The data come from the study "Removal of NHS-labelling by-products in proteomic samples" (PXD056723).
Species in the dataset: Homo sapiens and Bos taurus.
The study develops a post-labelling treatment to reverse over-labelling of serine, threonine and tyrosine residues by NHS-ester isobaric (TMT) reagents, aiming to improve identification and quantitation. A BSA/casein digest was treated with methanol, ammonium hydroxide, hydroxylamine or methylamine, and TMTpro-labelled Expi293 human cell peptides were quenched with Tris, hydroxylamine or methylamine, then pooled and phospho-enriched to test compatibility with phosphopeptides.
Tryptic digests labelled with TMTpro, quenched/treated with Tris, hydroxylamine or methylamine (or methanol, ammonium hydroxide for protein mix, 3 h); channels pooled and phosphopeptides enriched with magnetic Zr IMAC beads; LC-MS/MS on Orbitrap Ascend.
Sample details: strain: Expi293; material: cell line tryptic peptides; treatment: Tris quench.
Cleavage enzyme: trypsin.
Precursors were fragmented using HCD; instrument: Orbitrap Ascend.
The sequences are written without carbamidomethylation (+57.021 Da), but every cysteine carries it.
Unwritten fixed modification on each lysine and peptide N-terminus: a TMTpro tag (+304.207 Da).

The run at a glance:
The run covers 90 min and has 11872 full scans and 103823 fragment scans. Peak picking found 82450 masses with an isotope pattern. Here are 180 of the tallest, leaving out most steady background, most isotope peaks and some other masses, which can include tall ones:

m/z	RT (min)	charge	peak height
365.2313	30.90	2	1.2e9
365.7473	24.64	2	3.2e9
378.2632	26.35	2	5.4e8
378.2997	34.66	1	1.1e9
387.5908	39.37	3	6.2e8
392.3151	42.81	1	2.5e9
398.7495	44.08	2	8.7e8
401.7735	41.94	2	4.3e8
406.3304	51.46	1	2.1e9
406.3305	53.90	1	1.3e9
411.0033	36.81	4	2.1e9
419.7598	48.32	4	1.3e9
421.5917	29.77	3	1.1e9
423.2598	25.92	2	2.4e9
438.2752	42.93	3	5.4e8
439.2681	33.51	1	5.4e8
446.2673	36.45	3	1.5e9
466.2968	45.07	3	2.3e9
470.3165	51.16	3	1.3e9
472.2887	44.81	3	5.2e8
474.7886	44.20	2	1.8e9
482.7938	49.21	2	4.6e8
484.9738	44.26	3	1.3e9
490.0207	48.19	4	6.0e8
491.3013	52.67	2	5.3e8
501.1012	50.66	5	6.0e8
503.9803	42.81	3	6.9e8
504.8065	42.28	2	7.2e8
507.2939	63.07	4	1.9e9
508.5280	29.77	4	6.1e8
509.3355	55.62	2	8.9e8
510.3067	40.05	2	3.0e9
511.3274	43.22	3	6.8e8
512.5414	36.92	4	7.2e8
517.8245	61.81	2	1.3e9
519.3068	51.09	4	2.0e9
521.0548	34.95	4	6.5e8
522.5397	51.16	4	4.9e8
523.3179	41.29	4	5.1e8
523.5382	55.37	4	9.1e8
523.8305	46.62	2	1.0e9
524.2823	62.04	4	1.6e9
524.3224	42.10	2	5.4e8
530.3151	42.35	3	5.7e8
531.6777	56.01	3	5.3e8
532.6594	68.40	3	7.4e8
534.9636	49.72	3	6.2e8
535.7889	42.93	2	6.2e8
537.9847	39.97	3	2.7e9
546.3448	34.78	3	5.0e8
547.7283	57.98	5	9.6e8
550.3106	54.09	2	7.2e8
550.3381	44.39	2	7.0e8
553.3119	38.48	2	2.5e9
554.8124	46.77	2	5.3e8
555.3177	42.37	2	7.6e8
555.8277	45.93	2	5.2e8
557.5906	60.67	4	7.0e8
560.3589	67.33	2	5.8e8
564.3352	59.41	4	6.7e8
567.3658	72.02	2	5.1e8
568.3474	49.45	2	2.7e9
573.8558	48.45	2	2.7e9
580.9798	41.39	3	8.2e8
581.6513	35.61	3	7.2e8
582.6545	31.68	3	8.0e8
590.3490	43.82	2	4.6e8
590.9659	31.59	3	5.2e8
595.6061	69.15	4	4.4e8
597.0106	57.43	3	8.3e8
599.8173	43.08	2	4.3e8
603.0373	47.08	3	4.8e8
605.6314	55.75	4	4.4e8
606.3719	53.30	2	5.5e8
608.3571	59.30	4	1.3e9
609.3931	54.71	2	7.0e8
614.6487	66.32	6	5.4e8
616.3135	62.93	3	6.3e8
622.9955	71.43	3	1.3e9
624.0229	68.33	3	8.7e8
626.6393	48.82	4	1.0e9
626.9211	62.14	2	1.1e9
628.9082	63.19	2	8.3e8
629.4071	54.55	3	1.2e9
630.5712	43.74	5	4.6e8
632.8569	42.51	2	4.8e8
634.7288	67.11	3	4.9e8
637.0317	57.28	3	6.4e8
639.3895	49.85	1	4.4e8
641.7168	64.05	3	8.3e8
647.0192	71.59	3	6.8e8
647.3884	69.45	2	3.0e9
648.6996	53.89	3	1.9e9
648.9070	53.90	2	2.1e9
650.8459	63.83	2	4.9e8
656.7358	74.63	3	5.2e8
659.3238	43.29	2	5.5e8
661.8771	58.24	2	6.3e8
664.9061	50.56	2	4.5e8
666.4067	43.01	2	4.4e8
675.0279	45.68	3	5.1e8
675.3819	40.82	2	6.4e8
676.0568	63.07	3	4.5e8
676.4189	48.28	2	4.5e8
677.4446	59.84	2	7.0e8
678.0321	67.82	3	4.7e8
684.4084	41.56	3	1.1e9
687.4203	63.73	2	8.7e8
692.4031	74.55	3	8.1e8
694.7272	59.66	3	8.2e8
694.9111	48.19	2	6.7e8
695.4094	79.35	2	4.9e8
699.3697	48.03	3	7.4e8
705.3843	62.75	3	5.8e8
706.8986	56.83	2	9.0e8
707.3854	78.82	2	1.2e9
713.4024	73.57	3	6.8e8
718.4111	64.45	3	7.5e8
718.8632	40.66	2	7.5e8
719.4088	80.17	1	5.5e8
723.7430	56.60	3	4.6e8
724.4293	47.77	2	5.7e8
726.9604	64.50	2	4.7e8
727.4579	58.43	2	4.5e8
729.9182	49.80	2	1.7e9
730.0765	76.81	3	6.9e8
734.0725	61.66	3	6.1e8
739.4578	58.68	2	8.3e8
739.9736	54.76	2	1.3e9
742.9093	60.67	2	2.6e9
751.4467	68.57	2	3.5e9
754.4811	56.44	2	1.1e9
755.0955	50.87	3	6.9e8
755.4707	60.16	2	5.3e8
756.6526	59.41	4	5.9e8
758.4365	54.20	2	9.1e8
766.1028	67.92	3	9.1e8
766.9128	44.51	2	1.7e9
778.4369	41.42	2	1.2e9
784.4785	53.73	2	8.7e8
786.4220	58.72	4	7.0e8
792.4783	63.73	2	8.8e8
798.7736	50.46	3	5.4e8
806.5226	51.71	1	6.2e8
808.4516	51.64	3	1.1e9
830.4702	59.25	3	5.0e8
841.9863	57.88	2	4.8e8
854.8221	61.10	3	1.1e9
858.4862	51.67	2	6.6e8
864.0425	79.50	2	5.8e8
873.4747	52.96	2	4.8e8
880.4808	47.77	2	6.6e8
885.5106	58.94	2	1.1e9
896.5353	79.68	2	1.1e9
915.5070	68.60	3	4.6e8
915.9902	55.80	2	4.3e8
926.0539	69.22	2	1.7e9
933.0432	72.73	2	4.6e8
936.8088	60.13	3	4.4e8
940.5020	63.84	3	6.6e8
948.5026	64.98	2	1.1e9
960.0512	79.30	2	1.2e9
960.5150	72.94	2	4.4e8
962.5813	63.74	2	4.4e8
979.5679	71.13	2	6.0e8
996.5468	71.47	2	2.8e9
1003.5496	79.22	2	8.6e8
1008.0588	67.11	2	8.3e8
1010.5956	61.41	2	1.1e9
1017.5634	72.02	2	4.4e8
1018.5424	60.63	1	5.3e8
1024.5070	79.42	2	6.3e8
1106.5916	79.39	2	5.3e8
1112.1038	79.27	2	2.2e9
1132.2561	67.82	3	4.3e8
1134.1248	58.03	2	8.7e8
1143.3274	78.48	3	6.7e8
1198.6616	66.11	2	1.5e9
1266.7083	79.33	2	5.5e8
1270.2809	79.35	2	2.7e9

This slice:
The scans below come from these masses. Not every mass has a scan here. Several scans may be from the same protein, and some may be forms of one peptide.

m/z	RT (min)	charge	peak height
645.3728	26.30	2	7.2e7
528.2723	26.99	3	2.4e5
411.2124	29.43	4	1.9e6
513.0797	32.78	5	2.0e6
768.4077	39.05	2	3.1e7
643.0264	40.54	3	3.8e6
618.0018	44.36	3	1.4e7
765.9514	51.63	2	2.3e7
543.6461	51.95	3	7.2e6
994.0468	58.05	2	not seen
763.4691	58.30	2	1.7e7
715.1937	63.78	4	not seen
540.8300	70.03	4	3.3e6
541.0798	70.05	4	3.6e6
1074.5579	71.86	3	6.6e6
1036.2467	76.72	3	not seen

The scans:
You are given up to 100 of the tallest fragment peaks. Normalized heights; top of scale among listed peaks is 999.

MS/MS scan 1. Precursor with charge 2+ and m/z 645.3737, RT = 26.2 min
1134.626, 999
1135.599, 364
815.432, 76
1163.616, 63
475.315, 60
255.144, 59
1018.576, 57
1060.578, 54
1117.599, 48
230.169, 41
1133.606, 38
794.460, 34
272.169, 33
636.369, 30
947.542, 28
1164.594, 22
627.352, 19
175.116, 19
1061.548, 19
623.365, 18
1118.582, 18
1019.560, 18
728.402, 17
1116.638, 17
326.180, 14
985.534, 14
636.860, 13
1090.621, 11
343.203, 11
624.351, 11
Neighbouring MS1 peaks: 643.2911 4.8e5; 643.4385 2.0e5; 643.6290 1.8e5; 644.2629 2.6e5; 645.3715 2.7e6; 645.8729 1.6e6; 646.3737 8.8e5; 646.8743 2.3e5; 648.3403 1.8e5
Peak annotations: y1 (175.116), y2 (272.169), y3 (343.203), y7 (815.432), b2 (475.315), b6 (947.542), b7 (1018.576), y2-NH3 (255.144), y3-NH3 (326.180), precursor-H2O++ (636.369), precursor-NH3++ (636.860)
ID: AVCVGRAPR
Confidence in the match: very high
Alternatives: none found
Source protein: Profilin-3 (PFN3, P60673)

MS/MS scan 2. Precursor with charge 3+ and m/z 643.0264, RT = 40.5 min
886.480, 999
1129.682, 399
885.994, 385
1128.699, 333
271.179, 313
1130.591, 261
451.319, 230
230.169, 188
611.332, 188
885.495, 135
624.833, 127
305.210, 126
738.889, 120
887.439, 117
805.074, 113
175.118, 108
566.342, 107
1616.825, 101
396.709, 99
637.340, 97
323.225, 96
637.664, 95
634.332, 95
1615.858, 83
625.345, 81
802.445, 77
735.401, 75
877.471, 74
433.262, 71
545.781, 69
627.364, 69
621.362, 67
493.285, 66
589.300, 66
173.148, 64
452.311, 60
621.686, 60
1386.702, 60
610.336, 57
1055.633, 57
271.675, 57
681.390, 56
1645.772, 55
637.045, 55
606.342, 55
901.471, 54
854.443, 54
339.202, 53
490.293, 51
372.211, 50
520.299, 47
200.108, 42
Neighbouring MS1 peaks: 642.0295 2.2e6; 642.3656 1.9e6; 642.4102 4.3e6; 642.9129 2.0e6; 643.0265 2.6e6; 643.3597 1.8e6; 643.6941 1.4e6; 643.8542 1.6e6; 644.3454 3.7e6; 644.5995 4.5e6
Peak annotations: y1 (451.319), y2 (566.342), b3++ (339.202), b4++ (396.709), b8++ (589.300), b9++ (624.833), b11++ (738.889)
ID: ERSDALNSAIDK
Confidence in the match: low
Alternatives: none found
Source protein: Catenin alpha-1 (CTNNA1, P35221), if the peptide is right

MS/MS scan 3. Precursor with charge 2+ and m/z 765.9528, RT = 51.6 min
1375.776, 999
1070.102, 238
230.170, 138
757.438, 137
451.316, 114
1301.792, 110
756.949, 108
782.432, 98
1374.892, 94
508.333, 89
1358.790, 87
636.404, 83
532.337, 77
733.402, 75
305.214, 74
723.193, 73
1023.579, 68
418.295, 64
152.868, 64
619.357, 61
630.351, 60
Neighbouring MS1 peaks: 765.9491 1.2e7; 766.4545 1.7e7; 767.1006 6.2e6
Peak annotations: y1 (451.316), y2 (508.333), b1 (418.295), b2 (532.337), b4 (782.432), b6 (1023.579), precursor-H2O++ (756.949), precursor-NH3++ (757.438), cleaved tag (305.214)
ID: LNSYIQGK
Confidence in the match: very high
Alternatives: none found
Source protein: Heme-binding protein 2 (HEBP2, Q9Y5Z4)

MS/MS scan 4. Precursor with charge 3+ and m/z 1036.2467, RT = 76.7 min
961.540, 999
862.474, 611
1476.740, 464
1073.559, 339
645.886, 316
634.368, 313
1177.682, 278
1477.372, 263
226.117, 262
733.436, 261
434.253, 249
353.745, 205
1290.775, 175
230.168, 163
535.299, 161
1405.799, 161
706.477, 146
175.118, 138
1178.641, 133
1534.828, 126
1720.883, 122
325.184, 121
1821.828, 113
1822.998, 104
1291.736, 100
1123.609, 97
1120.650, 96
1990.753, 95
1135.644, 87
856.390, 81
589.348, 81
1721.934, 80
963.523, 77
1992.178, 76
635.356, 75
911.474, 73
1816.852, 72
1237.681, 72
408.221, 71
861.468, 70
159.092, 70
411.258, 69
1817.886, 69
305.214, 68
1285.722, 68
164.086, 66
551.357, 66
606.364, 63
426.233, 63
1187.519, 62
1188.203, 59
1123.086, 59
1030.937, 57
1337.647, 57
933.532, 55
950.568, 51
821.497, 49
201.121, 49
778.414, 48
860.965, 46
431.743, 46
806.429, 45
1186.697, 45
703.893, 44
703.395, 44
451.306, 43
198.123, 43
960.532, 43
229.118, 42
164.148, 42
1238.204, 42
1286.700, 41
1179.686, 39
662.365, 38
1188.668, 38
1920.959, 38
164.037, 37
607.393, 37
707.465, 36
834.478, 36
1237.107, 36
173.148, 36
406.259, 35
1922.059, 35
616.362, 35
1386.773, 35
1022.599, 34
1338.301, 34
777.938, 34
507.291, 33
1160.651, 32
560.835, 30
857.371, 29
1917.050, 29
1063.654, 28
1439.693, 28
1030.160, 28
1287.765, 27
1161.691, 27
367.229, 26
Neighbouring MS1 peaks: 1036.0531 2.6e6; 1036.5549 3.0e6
Peak annotations: y9 (1405.799), y9++ (703.395), y10 (1534.828), b1 (434.253), y15-NH3++ (1179.686), b9-NH3++ (777.938), b12-H2O++ (963.523), a1 (406.259), imm W (159.092), cleaved tag (305.214), y9++ isotope (703.893)
ID: EPAETLKPPEGWRSPRSQK with an M+1 precursor
Confidence in the match: low
Alternatives: none found
Source protein: Msx2-interacting protein (SPEN, Q96T58), if the peptide is right

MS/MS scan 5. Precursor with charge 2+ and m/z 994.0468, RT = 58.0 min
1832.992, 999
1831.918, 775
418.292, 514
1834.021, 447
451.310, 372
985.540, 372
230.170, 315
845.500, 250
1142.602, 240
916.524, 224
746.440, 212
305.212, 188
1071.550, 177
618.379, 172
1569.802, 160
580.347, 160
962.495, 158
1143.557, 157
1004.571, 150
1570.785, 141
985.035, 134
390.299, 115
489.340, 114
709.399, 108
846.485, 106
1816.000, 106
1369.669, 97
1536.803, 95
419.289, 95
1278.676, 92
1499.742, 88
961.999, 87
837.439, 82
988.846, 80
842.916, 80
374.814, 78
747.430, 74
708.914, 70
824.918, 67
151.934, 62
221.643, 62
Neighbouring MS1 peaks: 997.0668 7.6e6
Peak annotations: y3 (709.399), y6 (1071.550), y7 (1142.602), y11 (1569.802), b1 (418.292), b2 (489.340), b3 (618.379), b4 (746.440), b5 (845.500), b6 (916.524), b9 (1278.676), b11 (1536.803), a1 (390.299), precursor-H2O++ (985.035), precursor-NH3++ (985.540), cleaved tag (305.212)
ID: IAEQVASFQEEK
Confidence in the match: very high
Alternatives: none found
Source protein: Catenin alpha-1 (CTNNA1, P35221)

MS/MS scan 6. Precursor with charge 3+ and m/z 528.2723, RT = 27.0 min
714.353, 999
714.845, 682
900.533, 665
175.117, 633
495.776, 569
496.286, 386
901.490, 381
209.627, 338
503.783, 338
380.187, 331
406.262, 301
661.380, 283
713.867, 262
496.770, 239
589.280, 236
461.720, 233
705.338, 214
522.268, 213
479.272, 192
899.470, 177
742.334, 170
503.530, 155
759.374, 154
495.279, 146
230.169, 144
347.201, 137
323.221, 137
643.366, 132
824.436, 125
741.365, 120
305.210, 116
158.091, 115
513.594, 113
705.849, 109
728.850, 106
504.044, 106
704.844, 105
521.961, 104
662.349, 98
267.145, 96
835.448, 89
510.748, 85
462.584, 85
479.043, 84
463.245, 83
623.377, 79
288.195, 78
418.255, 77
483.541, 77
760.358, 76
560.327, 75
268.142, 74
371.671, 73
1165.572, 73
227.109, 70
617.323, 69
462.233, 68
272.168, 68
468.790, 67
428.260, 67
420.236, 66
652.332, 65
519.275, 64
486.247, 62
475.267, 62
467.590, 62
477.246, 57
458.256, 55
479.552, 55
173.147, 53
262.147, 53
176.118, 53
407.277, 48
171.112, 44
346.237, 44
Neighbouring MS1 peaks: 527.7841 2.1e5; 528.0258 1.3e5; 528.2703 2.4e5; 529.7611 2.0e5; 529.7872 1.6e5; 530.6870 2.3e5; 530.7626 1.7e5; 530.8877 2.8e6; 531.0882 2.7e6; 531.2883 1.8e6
Peak annotations: y1 (175.117), y3 (418.255), y3++ (209.627), y4++ (267.145), y6 (759.374), y6++ (380.187), y7++ (461.720), y10++ (589.280), b1 (406.262), b3 (560.327), b4 (661.380), b5 (824.436), b8 (1165.572), b10++ (704.844), y1-NH3 (158.091), y6-H2O (741.365), y6-NH3 (742.334), y6-NH3++ (371.671), b4-H2O (643.366), precursor-H2O+++ (522.268), cleaved tag (305.210)
ID: TPGTYPEDSRR
Confidence in the match: very high
Alternatives: none found
Source protein: Msx2-interacting protein (SPEN, Q96T58)

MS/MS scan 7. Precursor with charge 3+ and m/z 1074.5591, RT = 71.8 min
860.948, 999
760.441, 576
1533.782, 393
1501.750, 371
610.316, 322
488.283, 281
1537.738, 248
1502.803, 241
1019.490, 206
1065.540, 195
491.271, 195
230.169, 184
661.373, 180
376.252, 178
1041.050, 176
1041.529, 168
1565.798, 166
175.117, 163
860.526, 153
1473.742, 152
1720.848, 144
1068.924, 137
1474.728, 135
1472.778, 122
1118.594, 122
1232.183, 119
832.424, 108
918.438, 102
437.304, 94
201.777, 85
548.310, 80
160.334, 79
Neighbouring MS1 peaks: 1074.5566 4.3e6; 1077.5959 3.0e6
Peak annotations: y1 (175.117), y4 (488.283), y8 (918.438), y9 (1019.490), y12++ (832.424), y13++ (860.948), y17++ (1118.594), b1 (376.252), b2 (491.271), b3 (548.310), b4 (661.373), b5 (760.441), b11 (1501.750)
ID: ADGIVPETWIDGPKDTSVEDALER
Confidence in the match: high
Alternatives: none found
Source protein: Large ribosomal subunit protein uL24m (MRPL24, Q96A35)

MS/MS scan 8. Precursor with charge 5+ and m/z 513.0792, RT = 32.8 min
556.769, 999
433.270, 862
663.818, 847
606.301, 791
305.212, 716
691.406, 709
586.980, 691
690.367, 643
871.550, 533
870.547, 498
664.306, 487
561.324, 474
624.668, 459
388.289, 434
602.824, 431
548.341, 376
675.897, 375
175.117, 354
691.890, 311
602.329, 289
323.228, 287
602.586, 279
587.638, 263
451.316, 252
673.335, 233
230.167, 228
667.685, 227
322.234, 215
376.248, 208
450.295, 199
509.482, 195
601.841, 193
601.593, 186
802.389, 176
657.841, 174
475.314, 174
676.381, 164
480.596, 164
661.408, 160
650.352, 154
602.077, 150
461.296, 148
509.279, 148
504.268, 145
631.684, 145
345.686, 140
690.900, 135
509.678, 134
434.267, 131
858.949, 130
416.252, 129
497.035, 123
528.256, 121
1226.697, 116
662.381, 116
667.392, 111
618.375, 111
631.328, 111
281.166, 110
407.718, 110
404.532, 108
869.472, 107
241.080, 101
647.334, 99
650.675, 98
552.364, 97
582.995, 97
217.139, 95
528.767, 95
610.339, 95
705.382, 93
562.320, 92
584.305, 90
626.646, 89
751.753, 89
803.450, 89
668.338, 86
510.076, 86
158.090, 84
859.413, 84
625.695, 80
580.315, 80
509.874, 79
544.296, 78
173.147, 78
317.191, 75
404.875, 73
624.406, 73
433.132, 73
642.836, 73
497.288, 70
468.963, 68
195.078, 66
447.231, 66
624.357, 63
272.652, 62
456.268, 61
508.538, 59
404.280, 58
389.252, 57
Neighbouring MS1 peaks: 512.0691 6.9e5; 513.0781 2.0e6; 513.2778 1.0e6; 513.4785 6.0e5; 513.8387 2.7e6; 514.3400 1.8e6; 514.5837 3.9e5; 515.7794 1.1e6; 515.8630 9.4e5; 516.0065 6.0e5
Peak annotations: y1 (175.117), y3 (317.191), y6 (647.334), y9++ (528.256), y10++ (556.769), y11++ (606.301), y11+++ (404.532), y12++ (663.818), y13+++ (586.980), y14+++ (624.668), y15+++ (667.685), b1 (433.270), b2 (561.324), b3 (690.367), b4 (803.450), b5++ (618.375), b6++ (675.897), y1-NH3 (158.090), b2-NH3 (544.296), b3-NH3 (673.335), b6-NH3++ (667.392), a3 (662.381), precursor-H2O^5 (509.482), precursor-NH3^5 (509.678), cleaved tag (305.212), precursor-NH3^5 isotope (509.874), precursor-NH3^5 2nd isotope (510.076)
ID: QQELKDVGHRDQMAAAR
Confidence in the match: very high
Alternatives: none found
Source protein: Catenin alpha-1 (CTNNA1, P35221)

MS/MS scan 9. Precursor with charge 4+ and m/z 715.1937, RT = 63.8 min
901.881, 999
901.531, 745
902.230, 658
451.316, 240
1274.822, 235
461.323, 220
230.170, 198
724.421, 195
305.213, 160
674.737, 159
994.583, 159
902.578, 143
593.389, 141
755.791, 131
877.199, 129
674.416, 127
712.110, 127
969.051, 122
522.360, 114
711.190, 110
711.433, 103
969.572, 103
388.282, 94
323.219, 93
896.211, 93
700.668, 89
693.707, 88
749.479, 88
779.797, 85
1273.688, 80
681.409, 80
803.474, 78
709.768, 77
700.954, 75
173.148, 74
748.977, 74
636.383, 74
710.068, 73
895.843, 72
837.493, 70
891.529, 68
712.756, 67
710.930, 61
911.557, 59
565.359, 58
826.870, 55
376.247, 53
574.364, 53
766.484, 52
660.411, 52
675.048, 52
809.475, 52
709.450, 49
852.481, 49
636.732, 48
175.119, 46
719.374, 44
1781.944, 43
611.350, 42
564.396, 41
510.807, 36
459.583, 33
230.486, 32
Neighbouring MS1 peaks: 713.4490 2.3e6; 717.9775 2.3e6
Peak annotations: y1 (451.316), y2 (522.360), y3 (593.389), y4 (724.421), y8++ (748.977), y12++ (969.051), b1 (376.247), b3++ (461.323), b5++ (574.364), b7++ (681.409), b10+++ (674.416), b11+++ (712.110), b12+++ (755.791), b5-H2O++ (565.359), precursor-NH3++++ (710.930), cleaved tag (305.213), y8++ isotope (749.479)
ID: ALKPEVDKLNIMAAK
Confidence in the match: very high
Alternatives: none found
Source protein: Catenin alpha-1 (CTNNA1, P35221)

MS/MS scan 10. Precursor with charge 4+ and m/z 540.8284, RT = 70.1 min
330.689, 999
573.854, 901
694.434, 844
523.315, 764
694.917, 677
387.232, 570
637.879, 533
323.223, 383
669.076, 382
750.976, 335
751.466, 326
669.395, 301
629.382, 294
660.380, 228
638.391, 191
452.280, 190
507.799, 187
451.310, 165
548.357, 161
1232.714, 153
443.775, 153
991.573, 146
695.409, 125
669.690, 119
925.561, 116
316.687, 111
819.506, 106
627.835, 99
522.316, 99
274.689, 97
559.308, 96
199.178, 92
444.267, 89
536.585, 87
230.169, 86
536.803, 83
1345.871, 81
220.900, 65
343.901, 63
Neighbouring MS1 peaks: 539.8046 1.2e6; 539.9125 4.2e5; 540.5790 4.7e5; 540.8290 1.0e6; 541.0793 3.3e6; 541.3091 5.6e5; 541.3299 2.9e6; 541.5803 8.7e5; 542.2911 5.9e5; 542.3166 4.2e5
Peak annotations: y1 (451.310), y7++ (573.854), y8++ (637.879), y9++ (694.434), y10++ (750.976), y11++ (819.506), b1 (452.280), b2 (523.315), b3 (660.380), b3++ (330.689), b4++ (387.232), b5++ (443.775), b6++ (507.799), y8-NH3++ (629.382), precursor-NH3++++ (536.585)
ID: FAHLLQPIRDLTK
Confidence in the match: very high
Alternatives: none found
Source protein: Condensin-2 complex subunit H2 (NCAPH2, Q6IBW4)

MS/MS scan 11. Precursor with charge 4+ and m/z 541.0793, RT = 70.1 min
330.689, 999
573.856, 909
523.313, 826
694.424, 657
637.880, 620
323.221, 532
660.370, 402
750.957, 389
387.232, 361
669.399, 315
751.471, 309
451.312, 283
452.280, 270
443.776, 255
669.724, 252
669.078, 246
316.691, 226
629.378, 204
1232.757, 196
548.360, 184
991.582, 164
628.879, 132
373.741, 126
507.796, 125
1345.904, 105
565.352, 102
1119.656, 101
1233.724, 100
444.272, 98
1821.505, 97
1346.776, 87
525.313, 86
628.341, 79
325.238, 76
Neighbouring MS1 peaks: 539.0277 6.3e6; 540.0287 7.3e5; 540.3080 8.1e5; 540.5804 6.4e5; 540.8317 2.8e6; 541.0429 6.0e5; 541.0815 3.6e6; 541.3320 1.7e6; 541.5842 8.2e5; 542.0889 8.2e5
Peak annotations: y1 (451.312), y7++ (573.856), y8++ (637.880), y9++ (694.424), y10++ (750.957), b1 (452.280), b2 (523.313), b3 (660.370), b3++ (330.689), b4++ (387.232), b5++ (443.776), b6++ (507.796), y7-NH3++ (565.352), y8-H2O++ (628.879), y8-NH3++ (629.378)
ID: FAHLLQPIRDLTK with an M+1 precursor
Confidence in the match: very high
Alternatives: none found
Source protein: Condensin-2 complex subunit H2 (NCAPH2, Q6IBW4)

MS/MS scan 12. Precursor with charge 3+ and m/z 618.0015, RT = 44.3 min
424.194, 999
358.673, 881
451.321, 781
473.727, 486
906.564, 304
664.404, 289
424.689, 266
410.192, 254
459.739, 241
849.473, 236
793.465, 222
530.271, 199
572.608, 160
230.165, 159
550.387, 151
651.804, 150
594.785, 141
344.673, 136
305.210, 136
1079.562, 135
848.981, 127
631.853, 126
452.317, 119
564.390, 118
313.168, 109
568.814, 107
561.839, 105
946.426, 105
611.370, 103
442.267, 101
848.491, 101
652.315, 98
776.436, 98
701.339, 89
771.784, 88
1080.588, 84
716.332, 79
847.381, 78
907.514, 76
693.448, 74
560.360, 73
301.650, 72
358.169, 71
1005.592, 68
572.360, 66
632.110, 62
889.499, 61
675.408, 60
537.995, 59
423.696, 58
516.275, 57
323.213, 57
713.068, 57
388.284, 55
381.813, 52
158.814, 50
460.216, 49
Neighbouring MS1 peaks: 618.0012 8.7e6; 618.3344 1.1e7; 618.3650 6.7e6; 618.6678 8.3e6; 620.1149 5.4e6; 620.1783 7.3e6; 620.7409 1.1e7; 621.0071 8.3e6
Peak annotations: y1 (451.321), y2 (550.387), y4 (793.465), y5 (906.564), b1 (442.267), b2++ (301.650), b3 (716.332), b3++ (358.673), b4 (847.381), b4++ (424.194), b5++ (473.727), b6++ (530.271), b7++ (594.785), b8++ (651.804), b9++ (701.339), y4-NH3 (776.436), cleaved tag (305.210)
ID: HCNMVLENVK
Confidence in the match: very high
Alternatives: none found
Source protein: Small nuclear ribonucleoprotein Sm D2 (SNRPD2, P62316)

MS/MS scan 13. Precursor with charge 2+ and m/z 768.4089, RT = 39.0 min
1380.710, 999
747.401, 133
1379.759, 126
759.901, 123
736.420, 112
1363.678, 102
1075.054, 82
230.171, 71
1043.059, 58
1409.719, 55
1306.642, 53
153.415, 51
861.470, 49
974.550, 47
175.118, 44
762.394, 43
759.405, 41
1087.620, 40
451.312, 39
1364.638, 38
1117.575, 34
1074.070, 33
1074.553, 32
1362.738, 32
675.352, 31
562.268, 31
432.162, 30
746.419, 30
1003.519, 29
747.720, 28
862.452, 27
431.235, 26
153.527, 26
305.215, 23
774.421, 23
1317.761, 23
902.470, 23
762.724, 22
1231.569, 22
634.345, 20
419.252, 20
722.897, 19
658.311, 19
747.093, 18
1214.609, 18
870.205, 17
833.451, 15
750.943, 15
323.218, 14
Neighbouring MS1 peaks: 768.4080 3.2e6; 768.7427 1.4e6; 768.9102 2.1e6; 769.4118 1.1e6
Peak annotations: y1 (175.118), y4 (562.268), y5 (675.352), y6 (774.421), y7 (902.470), y8 (1003.519), y9 (1117.575), b1 (419.252), b3 (634.345), b4 (762.394), b5 (861.470), b6 (974.550), b7 (1087.620), y3-NH3 (432.162), precursor-H2O++ (759.405), precursor-NH3++ (759.901)
ID: NNTQVLINCR
Confidence in the match: very high
Alternatives: none found
Source protein: Small nuclear ribonucleoprotein Sm D2 (SNRPD2, P62316)

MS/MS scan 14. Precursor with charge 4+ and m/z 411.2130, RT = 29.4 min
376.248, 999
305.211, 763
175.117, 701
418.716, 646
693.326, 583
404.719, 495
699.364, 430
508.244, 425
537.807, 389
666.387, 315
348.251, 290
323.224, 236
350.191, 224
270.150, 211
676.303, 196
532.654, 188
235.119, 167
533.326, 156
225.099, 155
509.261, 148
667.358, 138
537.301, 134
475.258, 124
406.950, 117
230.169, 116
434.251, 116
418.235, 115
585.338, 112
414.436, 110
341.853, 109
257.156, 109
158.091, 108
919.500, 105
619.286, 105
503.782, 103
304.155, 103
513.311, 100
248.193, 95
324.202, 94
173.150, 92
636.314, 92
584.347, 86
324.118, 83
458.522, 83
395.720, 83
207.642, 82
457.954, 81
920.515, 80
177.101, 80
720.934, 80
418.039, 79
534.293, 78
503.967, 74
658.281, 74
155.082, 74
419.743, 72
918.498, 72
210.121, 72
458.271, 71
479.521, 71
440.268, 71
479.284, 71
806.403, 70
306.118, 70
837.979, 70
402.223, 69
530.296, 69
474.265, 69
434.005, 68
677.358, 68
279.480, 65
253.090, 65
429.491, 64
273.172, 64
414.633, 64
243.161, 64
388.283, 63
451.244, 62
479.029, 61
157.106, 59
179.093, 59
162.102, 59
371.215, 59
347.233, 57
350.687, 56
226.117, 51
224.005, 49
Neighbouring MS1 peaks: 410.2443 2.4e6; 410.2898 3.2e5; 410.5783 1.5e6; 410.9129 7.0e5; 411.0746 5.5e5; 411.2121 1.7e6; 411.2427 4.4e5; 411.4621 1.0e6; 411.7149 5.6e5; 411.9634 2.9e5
Peak annotations: y1 (175.117), y2 (304.155), y3++ (226.117), y4 (508.244), y5 (636.314), y6 (693.326), y7 (806.403), b1 (376.248), b2 (513.311), b2++ (257.156), b3 (584.347), b4 (699.364), b4++ (350.191), b5++ (418.716), b5+++ (279.480), b6++ (475.258), b7++ (503.782), y1-H2O (157.106), y1-NH3 (158.091), y5-NH3 (619.286), y6-NH3 (676.303), a1 (348.251), precursor-NH3++++ (406.950), internal DH (253.090), cleaved tag (305.211)
ID: AHADHIGQGFER
Confidence in the match: very high
Alternatives: none found
Source protein: Lysine-specific demethylase RSBN1L (RSBN1L, Q6PCB5)

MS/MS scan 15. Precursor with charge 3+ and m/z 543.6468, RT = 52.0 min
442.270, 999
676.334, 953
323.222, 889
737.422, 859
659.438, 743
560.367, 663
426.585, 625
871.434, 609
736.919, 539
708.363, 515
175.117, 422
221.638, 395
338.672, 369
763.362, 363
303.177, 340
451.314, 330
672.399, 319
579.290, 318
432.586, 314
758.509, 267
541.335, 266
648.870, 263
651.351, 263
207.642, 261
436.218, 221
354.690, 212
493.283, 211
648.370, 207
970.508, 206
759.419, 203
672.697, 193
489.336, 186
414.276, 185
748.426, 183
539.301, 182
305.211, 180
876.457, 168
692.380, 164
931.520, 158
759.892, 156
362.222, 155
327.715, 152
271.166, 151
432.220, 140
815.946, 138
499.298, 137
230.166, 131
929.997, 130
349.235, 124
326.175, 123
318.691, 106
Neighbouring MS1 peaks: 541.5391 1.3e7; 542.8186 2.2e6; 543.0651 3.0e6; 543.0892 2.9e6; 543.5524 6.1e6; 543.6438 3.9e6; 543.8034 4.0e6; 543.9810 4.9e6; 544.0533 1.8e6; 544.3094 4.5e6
Peak annotations: y1 (175.117), y5 (651.351), y5++ (326.175), y6 (708.363), y6++ (354.690), y7 (871.434), y7++ (436.218), y8 (970.508), b2 (489.336), b3 (560.367), b4 (659.438), b5 (758.509), cleaved tag (305.211)
ID: ALAVVYGPHEIR
Confidence in the match: very high
Alternatives: none found
Source protein: Exosome complex component RRP41 (EXOSC4, Q9NPD3)

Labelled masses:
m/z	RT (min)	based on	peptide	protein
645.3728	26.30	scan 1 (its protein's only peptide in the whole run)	AVCVGRAPR	PFN3 (rests on one peptide)
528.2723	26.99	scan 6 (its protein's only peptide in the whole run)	TPGTYPEDSRR	SPEN (rests on one peptide)
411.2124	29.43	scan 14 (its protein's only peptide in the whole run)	AHADHIGQGFER	RSBN1L (rests on one peptide)
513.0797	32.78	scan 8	QQELKDVGHRDQMAAAR	CTNNA1
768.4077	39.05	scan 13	NNTQVLINCR	SNRPD2
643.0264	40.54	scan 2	ERSDALNSAIDK (uncertain)	CTNNA1, if the peptide is right
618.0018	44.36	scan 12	HCNMVLENVK	SNRPD2
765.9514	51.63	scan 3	LNSYIQGK	HEBP2
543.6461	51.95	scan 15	ALAVVYGPHEIR	EXOSC4
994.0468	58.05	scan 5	IAEQVASFQEEK	CTNNA1
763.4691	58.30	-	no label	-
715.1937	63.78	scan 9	ALKPEVDKLNIMAAK	CTNNA1
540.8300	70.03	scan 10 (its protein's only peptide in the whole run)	FAHLLQPIRDLTK	NCAPH2 (rests on one peptide)
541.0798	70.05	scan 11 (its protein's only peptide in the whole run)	FAHLLQPIRDLTK with an M+1 precursor	NCAPH2 (rests on one peptide)
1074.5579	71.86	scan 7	ADGIVPETWIDGPKDTSVEDALER	MRPL24
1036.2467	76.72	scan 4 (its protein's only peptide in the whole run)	EPAETLKPPEGWRSPRSQK with an M+1 precursor (uncertain)	SPEN, if the peptide is right (rests on one peptide)

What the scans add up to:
- Scans 5, 8 and 9: 3 peptides of Catenin alpha-1 (CTNNA1, P35221). These scans cover residues 179-193, 195-211 and 684-695 of its 906 residues. Scan 2 may belong here too.
- Scans 12 and 13: 2 peptides of Small nuclear ribonucleoprotein Sm D2 (SNRPD2, P62316). These scans cover residues 38-47 and 62-71 of its 118 residues.